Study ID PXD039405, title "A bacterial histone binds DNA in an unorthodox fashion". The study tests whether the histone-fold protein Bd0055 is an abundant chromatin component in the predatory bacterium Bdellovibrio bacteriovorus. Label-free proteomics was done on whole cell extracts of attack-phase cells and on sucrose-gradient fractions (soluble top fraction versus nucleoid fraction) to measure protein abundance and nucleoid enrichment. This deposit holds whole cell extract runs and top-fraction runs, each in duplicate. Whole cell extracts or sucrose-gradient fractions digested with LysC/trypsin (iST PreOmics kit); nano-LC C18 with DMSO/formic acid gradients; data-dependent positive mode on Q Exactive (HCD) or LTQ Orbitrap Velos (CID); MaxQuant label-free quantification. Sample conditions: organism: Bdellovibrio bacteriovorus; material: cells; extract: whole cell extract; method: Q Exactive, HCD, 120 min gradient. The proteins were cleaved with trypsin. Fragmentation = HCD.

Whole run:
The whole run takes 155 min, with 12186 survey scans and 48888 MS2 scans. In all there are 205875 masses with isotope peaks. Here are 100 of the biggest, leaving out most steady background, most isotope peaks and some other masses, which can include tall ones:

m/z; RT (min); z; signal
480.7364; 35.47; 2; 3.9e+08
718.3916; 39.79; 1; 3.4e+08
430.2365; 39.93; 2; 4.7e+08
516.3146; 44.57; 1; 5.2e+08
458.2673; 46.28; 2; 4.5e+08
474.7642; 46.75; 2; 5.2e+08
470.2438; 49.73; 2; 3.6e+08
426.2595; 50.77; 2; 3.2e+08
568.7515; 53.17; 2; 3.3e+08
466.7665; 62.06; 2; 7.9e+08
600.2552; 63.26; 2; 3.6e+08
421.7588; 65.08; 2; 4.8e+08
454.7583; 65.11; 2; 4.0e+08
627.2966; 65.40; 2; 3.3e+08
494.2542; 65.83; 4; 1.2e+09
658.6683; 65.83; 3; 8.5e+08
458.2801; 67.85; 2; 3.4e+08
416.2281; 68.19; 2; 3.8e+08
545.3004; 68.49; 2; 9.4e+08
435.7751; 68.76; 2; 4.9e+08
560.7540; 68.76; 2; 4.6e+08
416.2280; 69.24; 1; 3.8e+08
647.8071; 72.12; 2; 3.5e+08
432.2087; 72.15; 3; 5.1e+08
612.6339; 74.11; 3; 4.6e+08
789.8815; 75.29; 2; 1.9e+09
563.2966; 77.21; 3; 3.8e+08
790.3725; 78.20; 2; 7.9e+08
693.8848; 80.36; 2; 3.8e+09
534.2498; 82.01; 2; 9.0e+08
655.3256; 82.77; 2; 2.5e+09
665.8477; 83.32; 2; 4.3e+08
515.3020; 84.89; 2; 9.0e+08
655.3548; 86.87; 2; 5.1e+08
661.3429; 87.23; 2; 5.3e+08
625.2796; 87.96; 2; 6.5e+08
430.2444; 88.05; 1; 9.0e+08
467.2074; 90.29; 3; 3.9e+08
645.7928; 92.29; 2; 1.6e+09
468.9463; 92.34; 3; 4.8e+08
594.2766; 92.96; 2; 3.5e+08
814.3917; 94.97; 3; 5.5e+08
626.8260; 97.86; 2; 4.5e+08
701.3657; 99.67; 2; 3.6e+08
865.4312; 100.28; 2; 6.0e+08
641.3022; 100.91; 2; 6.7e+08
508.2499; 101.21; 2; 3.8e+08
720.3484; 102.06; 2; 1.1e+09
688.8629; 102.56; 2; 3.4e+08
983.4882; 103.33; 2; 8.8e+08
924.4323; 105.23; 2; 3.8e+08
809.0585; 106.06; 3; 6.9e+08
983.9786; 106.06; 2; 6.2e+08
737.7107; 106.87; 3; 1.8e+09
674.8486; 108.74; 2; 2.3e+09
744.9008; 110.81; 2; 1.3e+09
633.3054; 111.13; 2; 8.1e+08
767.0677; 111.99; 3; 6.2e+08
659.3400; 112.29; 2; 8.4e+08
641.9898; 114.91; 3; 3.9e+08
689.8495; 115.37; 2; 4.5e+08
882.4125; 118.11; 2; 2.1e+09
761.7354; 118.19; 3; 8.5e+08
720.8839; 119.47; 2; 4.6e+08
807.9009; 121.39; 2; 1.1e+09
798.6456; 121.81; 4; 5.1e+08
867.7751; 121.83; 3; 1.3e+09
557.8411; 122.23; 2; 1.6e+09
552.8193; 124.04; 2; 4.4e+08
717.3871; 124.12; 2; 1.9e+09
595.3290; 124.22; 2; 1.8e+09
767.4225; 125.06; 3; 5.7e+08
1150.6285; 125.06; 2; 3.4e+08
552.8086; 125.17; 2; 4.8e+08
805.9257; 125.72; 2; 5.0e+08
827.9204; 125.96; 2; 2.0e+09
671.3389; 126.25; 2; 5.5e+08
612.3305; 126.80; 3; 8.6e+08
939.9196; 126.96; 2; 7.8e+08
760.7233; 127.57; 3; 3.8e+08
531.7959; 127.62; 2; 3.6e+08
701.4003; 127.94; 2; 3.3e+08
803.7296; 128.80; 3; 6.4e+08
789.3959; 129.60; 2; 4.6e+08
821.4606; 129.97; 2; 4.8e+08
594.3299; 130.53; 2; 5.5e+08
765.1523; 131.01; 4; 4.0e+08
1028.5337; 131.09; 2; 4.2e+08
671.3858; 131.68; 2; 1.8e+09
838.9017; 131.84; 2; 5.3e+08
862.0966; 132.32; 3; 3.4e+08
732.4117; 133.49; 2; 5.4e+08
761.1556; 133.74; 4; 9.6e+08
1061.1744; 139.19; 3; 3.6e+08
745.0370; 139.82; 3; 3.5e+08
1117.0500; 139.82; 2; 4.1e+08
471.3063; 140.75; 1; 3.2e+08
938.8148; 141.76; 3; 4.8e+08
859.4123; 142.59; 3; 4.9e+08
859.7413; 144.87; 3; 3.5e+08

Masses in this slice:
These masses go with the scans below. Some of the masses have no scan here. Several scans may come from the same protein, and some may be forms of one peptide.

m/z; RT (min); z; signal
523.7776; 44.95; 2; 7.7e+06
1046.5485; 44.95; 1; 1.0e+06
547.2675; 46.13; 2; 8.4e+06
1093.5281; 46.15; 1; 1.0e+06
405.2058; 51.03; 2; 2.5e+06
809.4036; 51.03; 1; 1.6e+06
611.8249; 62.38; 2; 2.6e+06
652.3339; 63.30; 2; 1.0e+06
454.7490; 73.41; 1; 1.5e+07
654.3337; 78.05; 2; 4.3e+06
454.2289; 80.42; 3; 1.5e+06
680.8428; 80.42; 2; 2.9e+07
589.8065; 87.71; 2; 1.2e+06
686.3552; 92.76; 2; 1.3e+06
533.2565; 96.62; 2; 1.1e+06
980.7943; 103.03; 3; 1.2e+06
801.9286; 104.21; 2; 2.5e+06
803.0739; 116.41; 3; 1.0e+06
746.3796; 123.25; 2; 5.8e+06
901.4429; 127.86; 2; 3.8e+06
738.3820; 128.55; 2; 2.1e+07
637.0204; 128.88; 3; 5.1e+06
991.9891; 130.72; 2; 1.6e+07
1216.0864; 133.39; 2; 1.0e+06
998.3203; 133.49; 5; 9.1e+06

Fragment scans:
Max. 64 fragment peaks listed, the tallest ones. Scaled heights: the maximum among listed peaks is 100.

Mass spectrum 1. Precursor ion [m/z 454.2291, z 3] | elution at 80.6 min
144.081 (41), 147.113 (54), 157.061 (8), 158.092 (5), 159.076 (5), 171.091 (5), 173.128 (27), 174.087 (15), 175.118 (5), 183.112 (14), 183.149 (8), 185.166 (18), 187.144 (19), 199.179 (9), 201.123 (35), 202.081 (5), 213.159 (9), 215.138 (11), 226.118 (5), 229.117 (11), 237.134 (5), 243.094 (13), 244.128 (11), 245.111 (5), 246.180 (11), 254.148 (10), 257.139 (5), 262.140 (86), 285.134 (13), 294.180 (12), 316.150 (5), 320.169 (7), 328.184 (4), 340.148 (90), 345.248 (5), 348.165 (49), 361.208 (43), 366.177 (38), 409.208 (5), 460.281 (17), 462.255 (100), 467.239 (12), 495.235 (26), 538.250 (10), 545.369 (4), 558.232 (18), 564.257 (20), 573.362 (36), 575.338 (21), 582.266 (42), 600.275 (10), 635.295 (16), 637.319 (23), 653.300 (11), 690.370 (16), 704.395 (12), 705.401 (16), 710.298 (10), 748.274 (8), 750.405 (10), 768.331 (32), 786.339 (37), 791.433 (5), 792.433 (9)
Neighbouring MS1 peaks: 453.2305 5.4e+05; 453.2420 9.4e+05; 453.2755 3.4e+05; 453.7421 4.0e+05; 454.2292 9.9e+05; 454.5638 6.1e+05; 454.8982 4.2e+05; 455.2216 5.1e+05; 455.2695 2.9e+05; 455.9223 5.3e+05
Putative IDs:
* EVHFSADLTVDK (very strong)
Protein: Uncharacterized protein (Bd3529, Q6MHL2)
Matched peaks:
| m/z | ion |
|---|---|
| 462.255 | y(4) |
| 262.140 | y(2) |
| 147.113 | y(1) |
| 348.165 | b(3)-H2O |
| 361.208 | y(3) |
| 582.266 | b(5)-H2O |
| 366.177 | b(3) |
| 786.339 | b(7) |
| 201.123 | a(2) |
| 768.331 | b(7)-H2O |
| 495.235 | b(4)-H2O |
| 575.338 | y(5) |
| 187.144 | int LT-CO |
| 690.370 | y(6) |
| 285.134 | int HF |
| 229.117 | b(2) |
| 653.300 | b(6)-H2O |
| 215.138 | int LT |
| 244.128 | y(2)-H2O |
| 600.275 | b(5) |
| 257.139 | int HF-CO |
| 316.150 | int TVD |
| 245.111 | y(2)-NH3 |
| 237.134 | int VH |
| 159.076 | int SA |

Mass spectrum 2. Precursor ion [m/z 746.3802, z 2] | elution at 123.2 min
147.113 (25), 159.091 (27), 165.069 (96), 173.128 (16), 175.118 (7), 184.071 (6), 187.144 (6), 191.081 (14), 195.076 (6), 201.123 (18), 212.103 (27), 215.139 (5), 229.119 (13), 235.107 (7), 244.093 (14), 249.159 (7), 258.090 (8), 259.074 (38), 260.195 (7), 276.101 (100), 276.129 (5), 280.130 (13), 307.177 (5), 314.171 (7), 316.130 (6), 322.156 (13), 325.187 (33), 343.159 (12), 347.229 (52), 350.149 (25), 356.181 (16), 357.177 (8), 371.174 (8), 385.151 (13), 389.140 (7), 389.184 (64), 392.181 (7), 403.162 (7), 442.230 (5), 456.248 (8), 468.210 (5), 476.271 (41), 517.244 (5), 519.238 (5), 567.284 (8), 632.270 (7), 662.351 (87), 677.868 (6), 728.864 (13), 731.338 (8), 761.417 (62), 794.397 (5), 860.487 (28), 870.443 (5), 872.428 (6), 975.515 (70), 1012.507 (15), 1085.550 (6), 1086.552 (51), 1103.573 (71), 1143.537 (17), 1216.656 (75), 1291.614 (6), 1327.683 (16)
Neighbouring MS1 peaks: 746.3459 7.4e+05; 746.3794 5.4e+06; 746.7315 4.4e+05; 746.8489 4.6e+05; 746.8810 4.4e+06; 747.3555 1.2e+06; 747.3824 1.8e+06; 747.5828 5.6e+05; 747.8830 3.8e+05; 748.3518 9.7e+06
Putative IDs:
* M(ox)QLQDVVWESLK (very strong)
Protein: Uncharacterized protein (Bd3529, Q6MHL2)
Matched peaks:
| m/z | ion |
|---|---|
| 276.101 | b(2) |
| 662.351 | y(5) |
| 1216.656 | y(10) |
| 1103.573 | y(9) |
| 975.515 | y(8) |
| 389.184 | b(3) |
| 761.417 | y(6) |
| 347.229 | y(3) |
| 1086.552 | y(9)-NH3 |
| 476.271 | y(4) |
| 259.074 | b(2)-NH3 |
| 325.187 | b(3)-CH4SO |
| 860.487 | y(7) |
| 212.103 | b(2)-CH4SO |
| 159.091 | imm(W) |
| 147.113 | y(1) |
| 201.123 | int SL |
| 173.128 | int SL-CO |
| 1327.683 | y(11)-NH3 |
| 244.093 | int QD |
| 385.151 | int WES-H2O |
| 343.159 | int QDV |
| 371.174 | b(3)-H2O |
| 357.177 | int LQD |
| 258.090 | b(2)-H2O |
| 731.338 | b(6) |
| 456.248 | int LQDV |
| 260.195 | y(2) |
| 632.270 | b(5) |
| 403.162 | int WES |
| 314.171 | int DVV |
| 316.130 | int WE |
| 517.244 | b(4) |
| 442.230 | int QDVV |

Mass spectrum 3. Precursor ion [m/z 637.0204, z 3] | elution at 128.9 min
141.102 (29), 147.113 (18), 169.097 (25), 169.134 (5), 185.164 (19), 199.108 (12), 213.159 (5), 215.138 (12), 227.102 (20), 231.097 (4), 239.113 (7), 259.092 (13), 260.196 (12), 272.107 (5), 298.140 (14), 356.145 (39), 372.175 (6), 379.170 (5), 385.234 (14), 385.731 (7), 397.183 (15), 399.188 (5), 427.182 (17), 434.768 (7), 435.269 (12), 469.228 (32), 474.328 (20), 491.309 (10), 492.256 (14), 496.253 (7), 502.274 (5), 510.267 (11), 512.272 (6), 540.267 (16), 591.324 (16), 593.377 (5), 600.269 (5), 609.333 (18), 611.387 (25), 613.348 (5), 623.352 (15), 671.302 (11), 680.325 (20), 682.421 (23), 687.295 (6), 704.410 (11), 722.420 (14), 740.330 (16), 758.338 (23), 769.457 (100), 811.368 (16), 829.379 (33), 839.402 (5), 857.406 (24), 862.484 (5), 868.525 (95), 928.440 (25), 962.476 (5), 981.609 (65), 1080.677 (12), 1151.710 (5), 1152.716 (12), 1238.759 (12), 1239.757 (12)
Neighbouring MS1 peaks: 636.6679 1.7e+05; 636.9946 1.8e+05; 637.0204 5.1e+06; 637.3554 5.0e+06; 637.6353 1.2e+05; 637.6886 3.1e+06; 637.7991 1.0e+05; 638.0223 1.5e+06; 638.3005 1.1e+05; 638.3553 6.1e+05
Putative IDs:
* APEELMSAVIVSAHTLLK (weak)
* APEELMSAVIVSAHTILK (weak)
Protein: HTH cro/C1-type domain-containing protein (Bd1749, Q6MM90)
Matched peaks under the best match:
| m/z | ion |
|---|---|
| 769.457 | y(7) |
| 868.525 | y(8) |
| 981.609 | y(9) |
| 356.145 | int PEE |
| 829.379 | b(8) |
| 469.228 | int PEEL |
| 141.102 | a(2) |
| 928.440 | b(9) |
| 611.387 | y(5) |
| 169.097 | b(2) |
| 758.338 | b(7) |
| 682.421 | y(6) |
| 227.102 | int PE |
| 474.328 | y(4) |
| 185.164 | int VI-CO |
| 147.113 | y(1) |
| 427.182 | b(4) |
| 811.368 | b(8)-H2O |
| 740.330 | b(7)-H2O |
| 540.267 | b(5) |
| 397.183 | int SAHT |
| 385.234 | y(7)++ |
| 298.140 | b(3) |
| 259.092 | int EE |
| 1239.757 | y(12) iso1 |
| 1080.677 | y(10) |
| 1238.759 | y(12) |
| 215.138 | int TL |
| 199.108 | int PE-CO |
| 260.196 | y(2) |
| 671.302 | b(6) |
| 491.309 | y(9)++ |
| 434.768 | y(8)++ |
| 239.113 | int HT |
| 512.272 | a(5) |
| 372.175 | int EEL |
| 593.377 | y(5)-H2O |
| 600.269 | int PEELM |
| 213.159 | int VI |
| 1151.710 | y(11) |
| 399.188 | a(4) |
| 231.097 | int EE-CO |

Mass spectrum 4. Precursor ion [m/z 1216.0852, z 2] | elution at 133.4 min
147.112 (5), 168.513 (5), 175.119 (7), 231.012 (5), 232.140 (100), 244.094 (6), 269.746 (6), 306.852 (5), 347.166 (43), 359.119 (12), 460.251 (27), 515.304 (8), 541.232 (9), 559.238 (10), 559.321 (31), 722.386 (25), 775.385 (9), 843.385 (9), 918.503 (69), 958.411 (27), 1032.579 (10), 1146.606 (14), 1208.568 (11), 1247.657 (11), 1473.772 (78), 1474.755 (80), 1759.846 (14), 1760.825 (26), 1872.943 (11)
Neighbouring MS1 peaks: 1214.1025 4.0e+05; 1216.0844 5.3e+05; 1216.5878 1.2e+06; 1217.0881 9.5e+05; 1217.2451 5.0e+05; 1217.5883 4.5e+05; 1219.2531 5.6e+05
Putative IDs: no reliable match

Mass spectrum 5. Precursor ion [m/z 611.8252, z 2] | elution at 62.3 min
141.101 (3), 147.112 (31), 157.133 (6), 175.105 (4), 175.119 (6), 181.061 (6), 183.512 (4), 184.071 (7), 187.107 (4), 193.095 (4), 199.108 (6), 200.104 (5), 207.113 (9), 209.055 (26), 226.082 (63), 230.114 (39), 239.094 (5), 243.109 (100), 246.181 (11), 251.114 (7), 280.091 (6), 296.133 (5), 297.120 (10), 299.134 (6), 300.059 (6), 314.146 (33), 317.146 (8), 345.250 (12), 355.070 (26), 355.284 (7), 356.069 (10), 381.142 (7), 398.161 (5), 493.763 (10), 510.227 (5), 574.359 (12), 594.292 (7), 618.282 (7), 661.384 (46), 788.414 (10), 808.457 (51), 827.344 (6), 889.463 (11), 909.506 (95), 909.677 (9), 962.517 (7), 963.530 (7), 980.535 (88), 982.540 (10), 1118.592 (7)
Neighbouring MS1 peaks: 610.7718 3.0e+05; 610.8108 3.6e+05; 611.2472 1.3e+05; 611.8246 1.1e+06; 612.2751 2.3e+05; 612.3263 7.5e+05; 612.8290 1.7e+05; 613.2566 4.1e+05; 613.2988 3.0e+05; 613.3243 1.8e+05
Putative IDs:
* NQATFSTQVVK (very strong)
Protein: HTH cro/C1-type domain-containing protein (Bd1749, Q6MM90)
Matched peaks:
| m/z | ion |
|---|---|
| 243.109 | b(2) |
| 909.506 | y(8) |
| 980.535 | y(9) |
| 226.082 | b(2)-NH3 |
| 808.457 | y(7) |
| 661.384 | y(6) |
| 230.114 | int TQ |
| 314.146 | b(3) |
| 147.112 | y(1) |
| 345.250 | y(3) |
| 574.359 | y(5) |
| 246.181 | y(2) |
| 297.120 | b(3)-NH3 |
| 317.146 | int STQ |
| 299.134 | int STQ-H2O |
| 296.133 | b(3)-H2O |
| 200.104 | int QA |

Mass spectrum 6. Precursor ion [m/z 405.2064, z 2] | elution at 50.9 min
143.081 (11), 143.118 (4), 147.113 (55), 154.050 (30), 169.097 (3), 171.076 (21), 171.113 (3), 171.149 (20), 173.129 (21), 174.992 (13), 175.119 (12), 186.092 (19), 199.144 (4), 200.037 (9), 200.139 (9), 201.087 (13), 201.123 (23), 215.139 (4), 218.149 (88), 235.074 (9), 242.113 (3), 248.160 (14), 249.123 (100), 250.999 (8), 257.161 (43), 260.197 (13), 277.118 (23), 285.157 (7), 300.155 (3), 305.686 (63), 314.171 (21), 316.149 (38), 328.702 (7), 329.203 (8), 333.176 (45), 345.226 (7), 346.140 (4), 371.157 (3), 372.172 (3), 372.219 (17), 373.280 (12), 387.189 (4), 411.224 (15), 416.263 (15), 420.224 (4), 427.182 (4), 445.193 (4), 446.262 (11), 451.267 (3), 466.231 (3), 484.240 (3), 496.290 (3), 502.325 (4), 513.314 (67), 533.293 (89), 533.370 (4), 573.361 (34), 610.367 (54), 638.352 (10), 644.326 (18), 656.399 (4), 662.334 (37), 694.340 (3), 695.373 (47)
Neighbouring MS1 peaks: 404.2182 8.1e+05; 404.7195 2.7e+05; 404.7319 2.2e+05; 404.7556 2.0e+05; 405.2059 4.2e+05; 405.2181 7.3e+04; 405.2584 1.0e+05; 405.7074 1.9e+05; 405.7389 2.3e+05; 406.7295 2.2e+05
Putative IDs:
* FESIDAK (very strong)
Protein: Uncharacterized protein (Bd3529, Q6MHL2)
Matched peaks:
| m/z | ion |
|---|---|
| 249.123 | a(2) |
| 533.293 | y(5) |
| 218.149 | y(2) |
| 147.113 | y(1) |
| 333.176 | y(3) |
| 316.149 | y(3)-NH3 |
| 662.334 | y(6) |
| 277.118 | b(2) |
| 201.123 | y(2)-NH3 |
| 644.326 | y(6)-H2O |
| 446.262 | y(4) |
| 200.139 | y(2)-H2O |
| 445.193 | int ESID |
| 387.189 | int SIDA |
| 346.140 | b(3)-H2O |
| 300.155 | int IDA |
Probable co-eluting peptide: IGGGIYTK [z=2] - b(2) 171.113, y(2) 248.160, b(4) 285.157, y(3) 411.224, y(6) 638.352, y(7) 695.373

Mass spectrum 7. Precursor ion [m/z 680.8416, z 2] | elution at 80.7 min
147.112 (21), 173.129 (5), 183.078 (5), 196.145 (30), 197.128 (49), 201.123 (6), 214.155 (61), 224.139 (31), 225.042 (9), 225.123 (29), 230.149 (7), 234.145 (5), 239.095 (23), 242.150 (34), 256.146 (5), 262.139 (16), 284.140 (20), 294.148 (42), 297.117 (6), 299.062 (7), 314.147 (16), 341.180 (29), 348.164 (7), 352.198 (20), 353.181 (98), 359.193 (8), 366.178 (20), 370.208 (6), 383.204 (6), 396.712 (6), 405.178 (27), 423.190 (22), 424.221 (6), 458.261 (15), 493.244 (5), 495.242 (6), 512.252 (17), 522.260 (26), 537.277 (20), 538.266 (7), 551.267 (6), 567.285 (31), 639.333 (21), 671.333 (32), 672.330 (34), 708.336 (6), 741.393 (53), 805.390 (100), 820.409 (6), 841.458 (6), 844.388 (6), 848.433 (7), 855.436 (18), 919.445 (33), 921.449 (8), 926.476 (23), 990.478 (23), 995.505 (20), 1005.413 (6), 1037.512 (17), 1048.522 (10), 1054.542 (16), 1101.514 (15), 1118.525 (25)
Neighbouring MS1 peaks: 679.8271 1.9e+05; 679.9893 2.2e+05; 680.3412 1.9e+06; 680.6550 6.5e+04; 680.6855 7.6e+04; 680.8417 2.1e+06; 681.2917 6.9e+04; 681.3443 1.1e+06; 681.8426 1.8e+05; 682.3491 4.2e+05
Putative IDs:
* QLQANPWVEM(ox)K with an M+1 precursor (strong)
Protein: Small ribosomal subunit protein bS1 (rpsA, Q6MP05)
Matched peaks:
| m/z | ion |
|---|---|
| 805.390 | y(6) |
| 353.181 | b(3)-NH3 |
| 214.155 | a(2) |
| 741.393 | y(6)-CH4SO |
| 294.148 | y(2) |
| 242.150 | b(2) |
| 919.445 | y(7) |
| 671.333 | precursor-H2O++ |
| 224.139 | b(2)-H2O |
| 225.123 | b(2)-NH3 |
| 405.178 | y(3)-H2O |
| 522.260 | y(4) |
| 1118.525 | y(9) |
| 926.476 | y(8)-CH4SO |
| 990.478 | y(8) |
| 423.190 | y(3) |
| 147.112 | y(1) |
| 352.198 | b(3)-H2O |
| 537.277 | b(5)-H2O |
| 284.140 | int PW |
| 855.436 | y(7)-CH4SO |
| 512.252 | int PWVE |
| 314.147 | int QAN |
| 1101.514 | y(9)-NH3 |
| 458.261 | y(4)-CH4SO |
| 1048.522 | b(9)-H2O |
| 359.193 | y(3)-CH4SO |
| 230.149 | y(2)-CH4SO |
| 538.266 | b(5)-NH3 |
| 424.221 | b(4)-NH3 |
| 370.208 | b(3) |
| 820.409 | b(7)-H2O |
| 708.336 | y(5) |
| 256.146 | int PW-CO |

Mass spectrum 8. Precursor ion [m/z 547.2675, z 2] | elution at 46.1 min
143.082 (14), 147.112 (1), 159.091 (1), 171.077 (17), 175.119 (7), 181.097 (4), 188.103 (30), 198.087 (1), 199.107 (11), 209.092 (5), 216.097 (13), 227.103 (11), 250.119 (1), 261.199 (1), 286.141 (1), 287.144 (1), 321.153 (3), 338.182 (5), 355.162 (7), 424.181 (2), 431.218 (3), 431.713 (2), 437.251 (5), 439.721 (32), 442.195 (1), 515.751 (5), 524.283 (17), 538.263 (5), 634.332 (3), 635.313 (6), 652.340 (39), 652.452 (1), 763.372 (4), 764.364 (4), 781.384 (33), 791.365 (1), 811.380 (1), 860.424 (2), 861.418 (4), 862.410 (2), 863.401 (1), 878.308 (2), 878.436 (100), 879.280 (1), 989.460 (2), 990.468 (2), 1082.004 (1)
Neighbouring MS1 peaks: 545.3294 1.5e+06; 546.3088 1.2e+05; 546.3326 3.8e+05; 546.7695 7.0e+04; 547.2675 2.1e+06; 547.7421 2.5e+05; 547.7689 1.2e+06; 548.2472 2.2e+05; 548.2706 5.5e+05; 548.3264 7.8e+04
Putative IDs:
* NTPEQSVYR (very strong)
Protein: Uncharacterized protein (Bd3529, Q6MHL2)
Matched peaks:
| m/z | ion |
|---|---|
| 878.436 | y(7) |
| 652.340 | y(5) |
| 781.384 | y(6) |
| 439.721 | y(7)++ |
| 188.103 | a(2) |
| 524.283 | y(4) |
| 216.097 | b(2) |
| 227.103 | int PE |
| 199.107 | int TP |
| 175.119 | y(1) |
| 355.162 | int PEQ |
| 635.313 | y(5)-NH3 |
| 338.182 | y(2) |
| 538.263 | precursor-H2O++ |
| 437.251 | y(3) |
| 209.092 | int PE-H2O |
| 763.372 | y(6)-H2O |
| 181.097 | int TP-H2O |
| 764.364 | y(6)-NH3 |
| 634.332 | y(5)-H2O |
| 321.153 | y(2)-NH3 |
| 860.424 | y(7)-H2O |
| 424.181 | b(4)-H2O |
| 198.087 | b(2)-H2O |
| 442.195 | b(4) |

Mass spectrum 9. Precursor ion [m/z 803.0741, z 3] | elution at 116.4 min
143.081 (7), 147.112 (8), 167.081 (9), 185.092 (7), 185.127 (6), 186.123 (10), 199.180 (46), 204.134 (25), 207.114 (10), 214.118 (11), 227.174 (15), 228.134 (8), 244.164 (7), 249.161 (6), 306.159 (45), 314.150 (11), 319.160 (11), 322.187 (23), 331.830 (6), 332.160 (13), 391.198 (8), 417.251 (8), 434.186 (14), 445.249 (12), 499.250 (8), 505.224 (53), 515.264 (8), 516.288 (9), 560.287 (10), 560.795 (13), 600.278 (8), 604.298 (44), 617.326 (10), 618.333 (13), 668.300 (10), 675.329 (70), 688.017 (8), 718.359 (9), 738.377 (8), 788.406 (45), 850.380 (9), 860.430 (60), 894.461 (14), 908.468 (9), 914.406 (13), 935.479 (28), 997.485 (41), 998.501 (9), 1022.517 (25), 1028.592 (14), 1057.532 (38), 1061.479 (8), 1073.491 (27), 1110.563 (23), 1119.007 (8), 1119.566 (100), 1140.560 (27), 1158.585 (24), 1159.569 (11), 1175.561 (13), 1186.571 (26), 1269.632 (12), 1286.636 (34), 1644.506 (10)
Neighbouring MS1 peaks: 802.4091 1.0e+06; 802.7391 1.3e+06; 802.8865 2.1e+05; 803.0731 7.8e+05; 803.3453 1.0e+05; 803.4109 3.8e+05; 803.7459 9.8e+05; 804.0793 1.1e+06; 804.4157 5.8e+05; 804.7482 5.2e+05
Putative IDs: unassigned
Some peaks fit a peptide that may have been co-isolated: SFIHDTESGVLILHGPTALDMR [z=3] - y(2) 306.159, b(5) 600.278, y(8) 860.430, y(9) 997.485, b(10) 1073.491, b(11) 1186.571

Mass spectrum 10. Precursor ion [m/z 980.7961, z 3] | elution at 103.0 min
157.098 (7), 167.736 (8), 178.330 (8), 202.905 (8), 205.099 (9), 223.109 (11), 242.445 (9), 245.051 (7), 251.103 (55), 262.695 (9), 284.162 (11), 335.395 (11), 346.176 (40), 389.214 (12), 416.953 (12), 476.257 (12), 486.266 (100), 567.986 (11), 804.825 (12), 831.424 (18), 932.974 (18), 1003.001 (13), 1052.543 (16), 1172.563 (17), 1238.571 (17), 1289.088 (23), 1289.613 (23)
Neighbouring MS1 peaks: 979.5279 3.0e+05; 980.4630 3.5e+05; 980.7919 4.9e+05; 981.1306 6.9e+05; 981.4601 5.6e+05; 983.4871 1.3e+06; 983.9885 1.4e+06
Putative IDs:
* YSITMDDSYSVQN(deam)FHVQSLTHPNQK (weak)
* YSITMDDSYSVQNFHVQSLTHPNQK with an M+1 precursor (very weak)
* YSITMDDSYSVQ(deam)NFHVQSLTHPNQK (very weak)
Protein: Uncharacterized protein (Bd3529, Q6MHL2)
Matched peaks under the best match:
| m/z | ion |
|---|---|
| 486.266 | y(4) |
| 251.103 | b(2) |
| 346.176 | b(3)-H2O |
| 1289.088 | y(22)++ |
| 932.974 | y(16)++ |
| 1238.571 | y(21)++ |
| 1052.543 | y(9) |
| 389.214 | y(3) |
| 223.109 | a(2) |

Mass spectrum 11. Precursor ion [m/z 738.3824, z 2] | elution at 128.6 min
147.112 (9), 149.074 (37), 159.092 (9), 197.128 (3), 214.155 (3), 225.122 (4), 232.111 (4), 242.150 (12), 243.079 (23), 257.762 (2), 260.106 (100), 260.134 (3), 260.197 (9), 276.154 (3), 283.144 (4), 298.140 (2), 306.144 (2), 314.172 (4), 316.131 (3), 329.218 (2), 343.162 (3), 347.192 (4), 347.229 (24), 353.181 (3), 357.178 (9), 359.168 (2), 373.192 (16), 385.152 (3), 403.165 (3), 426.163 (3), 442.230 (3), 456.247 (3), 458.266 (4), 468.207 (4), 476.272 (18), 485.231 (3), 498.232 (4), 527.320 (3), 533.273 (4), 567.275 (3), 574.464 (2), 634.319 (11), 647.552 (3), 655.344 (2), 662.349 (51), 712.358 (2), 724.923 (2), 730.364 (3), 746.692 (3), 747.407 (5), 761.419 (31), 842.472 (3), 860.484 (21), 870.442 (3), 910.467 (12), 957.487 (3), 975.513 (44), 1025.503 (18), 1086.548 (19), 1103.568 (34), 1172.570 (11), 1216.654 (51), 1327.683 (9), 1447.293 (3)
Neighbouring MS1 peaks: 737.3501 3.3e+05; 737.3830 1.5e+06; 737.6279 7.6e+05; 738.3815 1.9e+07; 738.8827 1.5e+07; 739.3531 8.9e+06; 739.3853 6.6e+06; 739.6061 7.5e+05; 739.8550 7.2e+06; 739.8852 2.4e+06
Relative to scan 2, this peptide measures about 16.00 Da lighter. The peaks in common include that scan's y(3), y(4), y(5), y(6), y(7), y(8), y(9) and y(10). Moved by the same mass: that scan's b(2) to 260.106, b(3) to 373.192.
Putative IDs:
* MQLQDVVWESLK (very strong)
Protein: Uncharacterized protein (Bd3529, Q6MHL2)
Matched peaks:
| m/z | ion |
|---|---|
| 260.106 | b(2) |
| 662.349 | y(5) |
| 1216.654 | y(10) |
| 975.513 | y(8) |
| 1103.568 | y(9) |
| 761.419 | y(6) |
| 347.229 | y(3) |
| 243.079 | b(2)-NH3 |
| 860.484 | y(7) |
| 1086.548 | y(9)-NH3 |
| 476.272 | y(4) |
| 373.192 | b(3) |
| 242.150 | int QL |
| 260.197 | y(2) |
| 357.178 | int LQD |
| 147.112 | y(1) |
| 159.092 | imm(W) |
| 1327.683 | y(11)-NH3 |
| 232.111 | a(2) |
| 314.172 | int DVV |
| 214.155 | int QL-CO |
| 316.131 | int WE |
| 456.247 | int LQDV |
| 343.162 | int QDV |
| 442.230 | int QDVV |
| 485.231 | int QLQD |
| 842.472 | y(7)-H2O |
| 329.218 | y(3)-H2O |

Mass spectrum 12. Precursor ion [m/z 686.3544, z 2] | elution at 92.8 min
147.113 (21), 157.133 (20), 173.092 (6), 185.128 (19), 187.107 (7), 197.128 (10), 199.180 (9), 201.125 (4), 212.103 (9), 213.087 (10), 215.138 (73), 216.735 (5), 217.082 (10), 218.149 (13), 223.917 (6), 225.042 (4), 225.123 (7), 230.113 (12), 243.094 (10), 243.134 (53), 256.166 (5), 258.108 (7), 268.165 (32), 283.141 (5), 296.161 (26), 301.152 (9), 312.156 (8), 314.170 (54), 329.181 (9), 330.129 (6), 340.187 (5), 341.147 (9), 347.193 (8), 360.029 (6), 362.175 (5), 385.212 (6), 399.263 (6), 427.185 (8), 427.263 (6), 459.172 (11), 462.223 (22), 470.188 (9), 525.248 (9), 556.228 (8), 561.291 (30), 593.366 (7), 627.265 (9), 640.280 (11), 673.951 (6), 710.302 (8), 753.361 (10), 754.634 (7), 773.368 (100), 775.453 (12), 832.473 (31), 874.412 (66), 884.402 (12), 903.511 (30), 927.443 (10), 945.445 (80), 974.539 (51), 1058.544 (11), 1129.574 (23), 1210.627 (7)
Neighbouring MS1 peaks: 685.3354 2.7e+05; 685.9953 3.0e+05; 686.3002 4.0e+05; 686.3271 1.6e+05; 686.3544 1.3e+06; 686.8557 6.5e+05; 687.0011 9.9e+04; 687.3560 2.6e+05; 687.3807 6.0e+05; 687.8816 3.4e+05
Putative IDs:
* ELALATPDVDEAK (very strong)
Protein: Negative regulator of flagellin synthesis (flgM, Q6MQD5)
Matched peaks:
| m/z | ion |
|---|---|
| 773.368 | y(7) |
| 945.445 | y(9) |
| 215.138 | a(2) |
| 874.412 | y(8) |
| 314.170 | b(3) |
| 243.134 | b(2) |
| 561.291 | y(5) |
| 296.161 | b(3)-H2O |
| 1129.574 | y(11) |
| 462.223 | y(4) |
| 147.113 | y(1) |
| 157.133 | int LA-CO |
| 185.128 | int LA |
| 218.149 | y(2) |
| 1058.544 | y(10) |
| 459.172 | int DVDE |
| 213.087 | int PD |
| 927.443 | y(9)-H2O |
| 329.181 | y(3)-H2O |
| 627.265 | int PDVDEA |
| 427.185 | int PDVD |
| 556.228 | int PDVDE |
| 347.193 | y(3) |
| 312.156 | int PDV |
| 225.123 | b(2)-H2O |
| 399.263 | a(4) |
| 427.263 | b(4) |
| 330.129 | int DVD |
| 173.092 | int AT |
| 256.166 | int ALA |
| 201.125 | y(2)-NH3 |

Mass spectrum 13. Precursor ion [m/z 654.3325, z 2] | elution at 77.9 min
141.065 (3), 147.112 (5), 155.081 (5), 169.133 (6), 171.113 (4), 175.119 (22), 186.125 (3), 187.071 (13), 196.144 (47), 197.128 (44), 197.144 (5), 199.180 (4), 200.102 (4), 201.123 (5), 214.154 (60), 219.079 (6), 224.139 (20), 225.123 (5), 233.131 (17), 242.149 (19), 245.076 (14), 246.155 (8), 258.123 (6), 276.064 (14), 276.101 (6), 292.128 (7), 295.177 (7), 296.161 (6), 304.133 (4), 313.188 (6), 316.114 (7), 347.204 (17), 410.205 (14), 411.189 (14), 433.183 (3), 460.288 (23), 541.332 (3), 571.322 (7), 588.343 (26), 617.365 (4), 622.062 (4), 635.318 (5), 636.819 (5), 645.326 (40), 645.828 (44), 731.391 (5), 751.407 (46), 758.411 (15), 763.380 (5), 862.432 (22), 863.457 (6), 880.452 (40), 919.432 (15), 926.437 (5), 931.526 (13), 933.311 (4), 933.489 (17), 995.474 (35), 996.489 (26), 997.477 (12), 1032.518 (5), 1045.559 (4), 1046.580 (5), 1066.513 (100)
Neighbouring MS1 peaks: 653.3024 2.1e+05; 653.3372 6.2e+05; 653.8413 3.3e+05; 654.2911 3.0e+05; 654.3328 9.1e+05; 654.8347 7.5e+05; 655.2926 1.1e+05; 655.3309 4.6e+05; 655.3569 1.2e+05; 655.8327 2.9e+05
Putative IDs:
* QIADEYQLTAR (very strong)
Protein: HTH cro/C1-type domain-containing protein (Bd1749, Q6MM90)
Matched peaks:
| m/z | ion |
|---|---|
| 1066.513 | y(9) |
| 214.154 | a(2) |
| 751.407 | y(6) |
| 645.828 | precursor-NH3++ |
| 880.452 | y(7) |
| 645.326 | precursor-H2O++ |
| 995.474 | y(8) |
| 588.343 | y(5) |
| 460.288 | y(4) |
| 862.432 | y(7)-H2O |
| 175.119 | y(1) |
| 224.139 | b(2)-H2O |
| 242.149 | b(2) |
| 347.204 | y(3) |
| 410.205 | b(4)-H2O |
| 245.076 | int DE |
| 411.189 | b(4)-NH3 |
| 187.071 | int AD |
| 246.155 | y(2) |
| 316.114 | int ADE |
| 571.322 | y(5)-NH3 |
| 292.128 | int YQ |
| 295.177 | b(3)-H2O |
| 313.188 | b(3) |
| 296.161 | b(3)-NH3 |
| 225.123 | b(2)-NH3 |

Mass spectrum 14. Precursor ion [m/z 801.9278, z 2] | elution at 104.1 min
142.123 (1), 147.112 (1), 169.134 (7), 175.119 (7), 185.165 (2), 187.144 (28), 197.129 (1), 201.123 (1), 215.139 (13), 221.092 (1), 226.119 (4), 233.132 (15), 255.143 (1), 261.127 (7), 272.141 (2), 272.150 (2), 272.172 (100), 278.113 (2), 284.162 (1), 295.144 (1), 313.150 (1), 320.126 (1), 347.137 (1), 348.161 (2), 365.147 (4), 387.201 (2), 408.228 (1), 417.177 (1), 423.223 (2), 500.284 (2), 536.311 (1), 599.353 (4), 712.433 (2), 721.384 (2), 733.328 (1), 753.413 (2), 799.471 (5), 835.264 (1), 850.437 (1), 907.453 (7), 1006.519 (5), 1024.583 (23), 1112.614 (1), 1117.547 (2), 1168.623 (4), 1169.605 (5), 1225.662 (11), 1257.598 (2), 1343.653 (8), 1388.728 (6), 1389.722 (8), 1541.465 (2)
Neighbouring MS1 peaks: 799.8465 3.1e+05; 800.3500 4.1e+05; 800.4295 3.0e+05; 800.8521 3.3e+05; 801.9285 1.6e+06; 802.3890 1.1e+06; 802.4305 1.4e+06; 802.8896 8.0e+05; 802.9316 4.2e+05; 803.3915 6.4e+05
Putative IDs:
* TIYGGSPQSIVLDPR (very strong)
Protein: VWFA domain-containing protein (Bd3132, Q6MIM2)
Matched peaks:
| m/z | ion |
|---|---|
| 272.172 | y(2) |
| 187.144 | a(2) |
| 1024.583 | y(9) |
| 215.139 | b(2) |
| 1225.662 | y(12) |
| 1389.722 | y(13) iso1 |
| 175.119 | y(1) |
| 1388.728 | y(13) |
| 799.471 | y(7) |
| 599.353 | y(5) |
| 1168.623 | y(11) |
| 365.147 | int YGGS |
| 226.119 | int PQ |
| 387.201 | y(3) |
| 712.433 | y(6) |
| 278.113 | int YGG |
| 500.284 | y(4) |
| 221.092 | int YG |
| 197.129 | b(2)-H2O |
| 313.150 | int SPQ |
| 201.123 | int SI |
| 255.143 | y(2)-NH3 |
Probable co-eluting peptide: M(ox)ISSYVGENALFEK [z=2] - y(1) 147.112, b(2) 261.127, b(3) 348.161, y(3) 423.223, y(4) 536.311, y(7) 850.437, y(8) 907.453, y(9) 1006.519, y(12) 1343.653

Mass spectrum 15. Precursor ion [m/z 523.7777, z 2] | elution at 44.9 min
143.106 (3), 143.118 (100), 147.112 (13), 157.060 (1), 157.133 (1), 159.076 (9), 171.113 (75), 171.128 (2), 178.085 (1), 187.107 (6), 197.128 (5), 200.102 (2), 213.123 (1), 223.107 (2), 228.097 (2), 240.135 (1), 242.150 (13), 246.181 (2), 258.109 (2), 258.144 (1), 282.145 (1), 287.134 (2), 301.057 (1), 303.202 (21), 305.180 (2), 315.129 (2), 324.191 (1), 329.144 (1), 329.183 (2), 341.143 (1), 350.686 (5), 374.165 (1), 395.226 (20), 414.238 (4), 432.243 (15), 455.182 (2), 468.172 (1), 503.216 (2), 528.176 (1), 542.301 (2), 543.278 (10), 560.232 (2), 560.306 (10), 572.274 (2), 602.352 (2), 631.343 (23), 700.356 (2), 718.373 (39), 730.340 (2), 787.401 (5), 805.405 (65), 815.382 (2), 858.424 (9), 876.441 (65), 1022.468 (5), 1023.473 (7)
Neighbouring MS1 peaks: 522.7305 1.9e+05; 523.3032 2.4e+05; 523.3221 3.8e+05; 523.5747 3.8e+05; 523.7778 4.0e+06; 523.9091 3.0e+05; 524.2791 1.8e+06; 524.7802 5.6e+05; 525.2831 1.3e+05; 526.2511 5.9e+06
Putative IDs:
* GLASSAQEGVK (very strong)
Protein: Uncharacterized protein (Bd0076, Q6MRK2)
Matched peaks:
| m/z | ion |
|---|---|
| 143.118 | a(2) |
| 171.113 | b(2) |
| 876.441 | y(9) |
| 805.405 | y(8) |
| 718.373 | y(7) |
| 631.343 | y(6) |
| 303.202 | y(3) |
| 432.243 | y(4) |
| 242.150 | b(3) |
| 147.112 | y(1) |
| 543.278 | y(5)-NH3 |
| 560.306 | y(5) |
| 159.076 | int AS |
| 858.424 | y(9)-H2O |
| 787.401 | y(8)-H2O |
| 350.686 | y(7)-H2O++ |
| 414.238 | y(4)-H2O |
| 258.109 | int QE |
| 200.102 | int AQ |
| 315.129 | int QEG |
| 246.181 | y(2) |
| 287.134 | int SAQ |
| 700.356 | y(7)-H2O |
| 329.183 | b(4) |
| 329.144 | int AQE |
| 374.165 | int SSAQ |

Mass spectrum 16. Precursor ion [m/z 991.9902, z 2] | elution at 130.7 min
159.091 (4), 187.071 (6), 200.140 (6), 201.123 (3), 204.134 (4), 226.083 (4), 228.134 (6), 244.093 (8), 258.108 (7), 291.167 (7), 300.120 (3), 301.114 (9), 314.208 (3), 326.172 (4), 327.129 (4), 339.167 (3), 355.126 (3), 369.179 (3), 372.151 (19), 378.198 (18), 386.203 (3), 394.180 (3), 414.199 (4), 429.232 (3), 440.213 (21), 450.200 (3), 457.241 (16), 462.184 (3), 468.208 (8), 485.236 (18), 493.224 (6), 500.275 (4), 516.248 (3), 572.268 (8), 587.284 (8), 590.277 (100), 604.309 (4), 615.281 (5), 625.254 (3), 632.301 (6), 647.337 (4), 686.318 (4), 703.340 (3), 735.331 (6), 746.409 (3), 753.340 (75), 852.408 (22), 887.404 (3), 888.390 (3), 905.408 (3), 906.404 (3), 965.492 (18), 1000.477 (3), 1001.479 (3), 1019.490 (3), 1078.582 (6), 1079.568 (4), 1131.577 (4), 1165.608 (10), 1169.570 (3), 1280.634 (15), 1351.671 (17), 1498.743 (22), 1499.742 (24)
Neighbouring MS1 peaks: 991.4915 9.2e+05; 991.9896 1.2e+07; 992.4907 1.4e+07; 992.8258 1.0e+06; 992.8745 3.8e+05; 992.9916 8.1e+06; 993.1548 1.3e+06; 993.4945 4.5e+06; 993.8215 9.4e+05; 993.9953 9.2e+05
Putative IDs:
* AGENIFADSLLVYPDSSGK (very strong)
Protein: Uncharacterized protein (Bd3529, Q6MHL2)
Matched peaks:
| m/z | ion |
|---|---|
| 590.277 | y(6) |
| 753.340 | y(7) |
| 1499.742 | y(14) iso1 |
| 852.408 | y(8) |
| 1498.743 | y(14) |
| 372.151 | b(4) |
| 485.236 | b(5) |
| 378.198 | y(4) |
| 965.492 | y(9) |
| 1351.671 | y(13) |
| 457.241 | a(5) |
| 1280.634 | y(12) |
| 1165.608 | y(11) |
| 301.114 | int GEN |
| 468.208 | b(5)-NH3 |
| 572.268 | y(6)-H2O |
| 244.093 | int EN |
| 258.108 | b(3) |
| 291.167 | y(3) |
| 493.224 | y(5) |
| 228.134 | int NI |
| 200.140 | int NI-CO |
| 735.331 | y(7)-H2O |
| 187.071 | int GE |
| 632.301 | b(6) |
| 1078.582 | y(10) |
| 615.281 | b(6)-NH3 |
| 686.318 | b(7)-NH3 |
| 604.309 | a(6) |
| 226.083 | int EN-H2O |
| 204.134 | y(2) |
| 414.199 | int GENI |
| 1131.577 | b(11) |
| 429.232 | int DSLL |
| 355.126 | b(4)-NH3 |
| 314.208 | int SLL |
| 1001.479 | b(10)-H2O iso1 |
| 201.123 | int SL |
| 703.340 | b(7) |
| 1000.477 | b(10)-H2O |
| 300.120 | int PDS |

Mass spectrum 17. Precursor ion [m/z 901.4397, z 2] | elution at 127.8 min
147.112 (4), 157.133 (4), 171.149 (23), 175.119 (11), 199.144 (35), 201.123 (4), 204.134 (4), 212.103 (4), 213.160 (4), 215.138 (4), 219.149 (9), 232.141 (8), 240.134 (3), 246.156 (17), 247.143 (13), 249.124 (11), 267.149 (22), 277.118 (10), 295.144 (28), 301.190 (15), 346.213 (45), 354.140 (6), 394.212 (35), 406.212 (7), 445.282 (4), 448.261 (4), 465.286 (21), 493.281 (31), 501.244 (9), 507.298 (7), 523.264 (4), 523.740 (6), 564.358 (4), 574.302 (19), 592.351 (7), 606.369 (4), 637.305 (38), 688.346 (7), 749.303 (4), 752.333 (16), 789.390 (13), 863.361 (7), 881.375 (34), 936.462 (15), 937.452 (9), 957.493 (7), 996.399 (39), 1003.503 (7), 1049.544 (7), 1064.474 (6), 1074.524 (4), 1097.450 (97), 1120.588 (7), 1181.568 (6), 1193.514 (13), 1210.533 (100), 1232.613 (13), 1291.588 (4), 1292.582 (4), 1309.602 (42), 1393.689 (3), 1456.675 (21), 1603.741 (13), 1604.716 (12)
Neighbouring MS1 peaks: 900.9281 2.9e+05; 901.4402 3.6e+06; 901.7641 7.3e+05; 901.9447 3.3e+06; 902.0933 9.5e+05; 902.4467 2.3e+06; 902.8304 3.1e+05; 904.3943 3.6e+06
Putative IDs:
* VVFFVLTDEDNYQGR (very strong)
Protein: VWFA domain-containing protein (Bd3132, Q6MIM2)
Matched peaks:
| m/z | ion |
|---|---|
| 1210.533 | y(10) |
| 1097.450 | y(9) |
| 346.213 | b(3) |
| 1309.602 | y(11) |
| 996.399 | y(8) |
| 637.305 | y(5) |
| 199.144 | b(2) |
| 394.212 | int VFF |
| 881.375 | y(7) |
| 493.281 | b(4) |
| 295.144 | int FF |
| 171.149 | a(2) |
| 267.149 | int FF-CO |
| 465.286 | a(4) |
| 1456.675 | y(12) |
| 752.333 | y(6) |
| 247.143 | int VF |
| 1603.741 | y(13) |
| 1193.514 | y(10)-NH3 |
| 175.119 | y(1) |
| 219.149 | int VF-CO |
| 232.141 | y(2) |
| 507.298 | int FFVL |
| 592.351 | b(5) |
| 863.361 | y(7)-H2O |
| 523.264 | y(4) |
| 1292.582 | y(11)-NH3 |
| 213.160 | int VL |
| 564.358 | a(5) |
| 1291.588 | y(11)-H2O |
| 215.138 | int LT |

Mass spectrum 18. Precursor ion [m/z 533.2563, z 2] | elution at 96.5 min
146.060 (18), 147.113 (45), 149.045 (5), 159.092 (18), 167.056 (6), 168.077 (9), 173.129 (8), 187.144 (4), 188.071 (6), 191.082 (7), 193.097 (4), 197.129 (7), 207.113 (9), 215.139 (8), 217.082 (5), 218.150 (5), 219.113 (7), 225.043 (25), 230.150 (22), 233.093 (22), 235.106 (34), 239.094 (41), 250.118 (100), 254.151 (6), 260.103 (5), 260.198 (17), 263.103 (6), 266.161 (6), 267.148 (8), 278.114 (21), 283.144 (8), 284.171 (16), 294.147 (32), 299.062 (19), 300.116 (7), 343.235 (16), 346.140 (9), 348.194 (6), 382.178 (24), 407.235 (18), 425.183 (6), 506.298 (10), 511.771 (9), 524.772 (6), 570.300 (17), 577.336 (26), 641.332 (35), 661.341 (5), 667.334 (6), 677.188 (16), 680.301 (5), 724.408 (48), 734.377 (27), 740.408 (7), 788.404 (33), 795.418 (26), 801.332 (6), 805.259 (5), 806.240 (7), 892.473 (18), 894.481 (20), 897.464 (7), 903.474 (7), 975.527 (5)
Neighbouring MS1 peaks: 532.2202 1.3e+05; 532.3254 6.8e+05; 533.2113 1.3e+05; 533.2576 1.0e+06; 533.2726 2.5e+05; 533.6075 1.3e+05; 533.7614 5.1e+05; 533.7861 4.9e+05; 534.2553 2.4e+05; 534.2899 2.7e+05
Putative IDs:
* NYFAYLM(ox)K (very strong)
Protein: HTH cro/C1-type domain-containing protein (Bd1749, Q6MM90)
Matched peaks:
| m/z | ion |
|---|---|
| 250.118 | a(2) |
| 724.408 | y(6)-CH4SO |
| 147.113 | y(1) |
| 641.332 | y(5) |
| 788.404 | y(6) |
| 294.147 | y(2) |
| 577.336 | y(5)-CH4SO |
| 382.178 | int YFA |
| 230.150 | y(2)-CH4SO |
| 278.114 | b(2) |
| 407.235 | y(3) |
| 570.300 | y(4) |
| 343.235 | y(3)-CH4SO |
| 506.298 | y(4)-CH4SO |
| 348.194 | int AYL |
| 425.183 | b(3) |
| 260.103 | b(2)-H2O |

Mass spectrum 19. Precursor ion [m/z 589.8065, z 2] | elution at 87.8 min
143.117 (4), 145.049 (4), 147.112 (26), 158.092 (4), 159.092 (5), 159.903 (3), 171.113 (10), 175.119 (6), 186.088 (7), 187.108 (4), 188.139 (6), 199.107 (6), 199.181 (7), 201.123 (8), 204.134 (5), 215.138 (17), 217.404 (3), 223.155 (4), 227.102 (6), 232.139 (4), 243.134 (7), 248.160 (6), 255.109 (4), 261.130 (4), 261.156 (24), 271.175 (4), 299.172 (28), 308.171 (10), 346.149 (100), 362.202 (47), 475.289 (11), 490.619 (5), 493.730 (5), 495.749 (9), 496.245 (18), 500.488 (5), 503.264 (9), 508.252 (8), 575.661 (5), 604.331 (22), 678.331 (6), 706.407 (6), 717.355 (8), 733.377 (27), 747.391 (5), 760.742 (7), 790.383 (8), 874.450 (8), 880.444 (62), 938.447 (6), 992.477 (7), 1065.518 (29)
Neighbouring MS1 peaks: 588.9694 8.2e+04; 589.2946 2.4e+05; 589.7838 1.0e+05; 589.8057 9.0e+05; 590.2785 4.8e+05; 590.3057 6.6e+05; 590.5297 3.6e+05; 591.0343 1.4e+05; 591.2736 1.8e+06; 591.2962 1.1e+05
Putative IDs:
* LGQFEELTGGK (very strong)
Protein: ATP-dependent RNA helicase (dbpA, Q6MN67)
Matched peaks:
| m/z | ion |
|---|---|
| 880.444 | y(8) |
| 362.202 | y(4) |
| 1065.518 | y(10) |
| 299.172 | b(3) |
| 733.377 | y(7) |
| 147.112 | y(1) |
| 261.156 | y(3) |
| 604.331 | y(6) |
| 496.245 | y(9)-NH3++ |
| 215.138 | int LT |
| 475.289 | y(5) |
| 171.113 | b(2) |
| 495.749 | y(9)-H2O++ |
| 243.134 | int EL |
| 186.088 | int GQ |
| 204.134 | y(2) |
| 143.117 | a(2) |
| 271.175 | a(3) |
| 158.092 | int GQ-CO |
| 187.108 | y(2)-NH3 |

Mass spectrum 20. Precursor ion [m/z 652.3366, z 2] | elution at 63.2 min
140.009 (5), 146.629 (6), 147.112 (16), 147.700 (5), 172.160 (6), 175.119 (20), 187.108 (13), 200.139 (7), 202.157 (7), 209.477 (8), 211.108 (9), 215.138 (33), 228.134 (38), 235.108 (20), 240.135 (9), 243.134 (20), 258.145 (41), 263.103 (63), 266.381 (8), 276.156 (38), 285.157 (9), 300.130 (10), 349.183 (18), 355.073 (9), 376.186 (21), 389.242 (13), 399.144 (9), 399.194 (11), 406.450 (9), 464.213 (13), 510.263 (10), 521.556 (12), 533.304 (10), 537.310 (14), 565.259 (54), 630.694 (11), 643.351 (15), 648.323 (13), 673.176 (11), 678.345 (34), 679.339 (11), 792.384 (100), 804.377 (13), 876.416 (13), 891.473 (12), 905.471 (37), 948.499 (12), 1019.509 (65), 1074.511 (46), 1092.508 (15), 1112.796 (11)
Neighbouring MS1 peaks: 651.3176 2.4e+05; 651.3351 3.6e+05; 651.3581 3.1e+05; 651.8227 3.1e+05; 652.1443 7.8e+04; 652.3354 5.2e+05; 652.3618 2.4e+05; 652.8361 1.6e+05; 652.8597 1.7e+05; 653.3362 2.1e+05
Putative IDs:
* VGQNLNLTDSSR (very strong)
Protein: Negative regulator of flagellin synthesis (flgM, Q6MQD5)
Matched peaks:
| m/z | ion |
|---|---|
| 792.384 | y(7) |
| 1019.509 | y(9) |
| 565.259 | y(5) |
| 905.471 | y(8) |
| 678.345 | y(6) |
| 175.119 | y(1) |
| 349.183 | y(3) |
| 464.213 | y(4) |
| 399.194 | b(4) |
| 300.130 | int GQN |
| 510.263 | y(9)++ |
| 285.157 | b(3) |

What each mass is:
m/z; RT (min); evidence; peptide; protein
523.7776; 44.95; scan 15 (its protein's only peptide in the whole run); GLASSAQEGVK; Uncharacterized protein (Q6MRK2) (rests on one peptide)
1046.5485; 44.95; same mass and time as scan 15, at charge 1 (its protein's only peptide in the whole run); GLASSAQEGVK; Uncharacterized protein (Q6MRK2) (rests on one peptide)
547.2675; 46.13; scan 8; NTPEQSVYR; Uncharacterized protein (Q6MHL2)
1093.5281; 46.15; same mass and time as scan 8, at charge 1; NTPEQSVYR; Uncharacterized protein (Q6MHL2)
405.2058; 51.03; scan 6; FESIDAK; Uncharacterized protein (Q6MHL2)
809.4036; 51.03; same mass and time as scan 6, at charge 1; FESIDAK; Uncharacterized protein (Q6MHL2)
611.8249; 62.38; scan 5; NQATFSTQVVK; HTH cro/C1-type domain-containing protein (Q6MM90)
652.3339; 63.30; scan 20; VGQNLNLTDSSR; flgM
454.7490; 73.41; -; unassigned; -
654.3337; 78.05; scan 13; QIADEYQLTAR; HTH cro/C1-type domain-containing protein (Q6MM90)
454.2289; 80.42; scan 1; EVHFSADLTVDK; Uncharacterized protein (Q6MHL2)
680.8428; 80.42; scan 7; QLQANPWVEM(ox)K with an M+1 precursor; rpsA
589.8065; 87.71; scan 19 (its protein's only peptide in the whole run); LGQFEELTGGK; dbpA (rests on one peptide)
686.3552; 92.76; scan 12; ELALATPDVDEAK; flgM
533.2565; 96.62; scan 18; NYFAYLM(ox)K; HTH cro/C1-type domain-containing protein (Q6MM90)
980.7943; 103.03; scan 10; YSITMDDSYSVQN(deam)FHVQSLTHPNQK (uncertain); Uncharacterized protein (Q6MHL2)
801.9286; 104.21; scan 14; TIYGGSPQSIVLDPR; VWFA domain-containing protein (Q6MIM2)
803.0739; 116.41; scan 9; unassigned; -
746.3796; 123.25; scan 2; M(ox)QLQDVVWESLK; Uncharacterized protein (Q6MHL2)
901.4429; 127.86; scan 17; VVFFVLTDEDNYQGR; VWFA domain-containing protein (Q6MIM2)
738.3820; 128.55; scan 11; MQLQDVVWESLK; Uncharacterized protein (Q6MHL2)
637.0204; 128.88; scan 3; APEELMSAVIVSAHTLLK (I or L uncertain); HTH cro/C1-type domain-containing protein (Q6MM90)
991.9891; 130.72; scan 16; AGENIFADSLLVYPDSSGK; Uncharacterized protein (Q6MHL2)
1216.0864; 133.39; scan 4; unassigned; -
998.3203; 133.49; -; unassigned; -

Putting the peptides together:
- Scans 1, 2, 6, 8, 10, 11 and 16: 6 peptides of Uncharacterized protein (Bd3529, Q6MHL2). These scans cover residues 1-12, 24-42, 48-72, 134-149 and 152-163 of its 178 residues.
- Scans 3, 5, 13 and 18: 4 peptides of HTH cro/C1-type domain-containing protein (Bd1749, Q6MM90). These scans cover residues 93-100, 109-119, 191-201 and 233-250 of its 269 residues.
- Scans 12 and 20: 2 peptides of Negative regulator of flagellin synthesis (flgM, Q6MQD5). These scans cover residues 8-19 and 66-78 of its 109 residues.
- Scans 14 and 17: 2 peptides of VWFA domain-containing protein (Bd3132, Q6MIM2). These scans cover residues 157-171 and 222-236 of its 549 residues.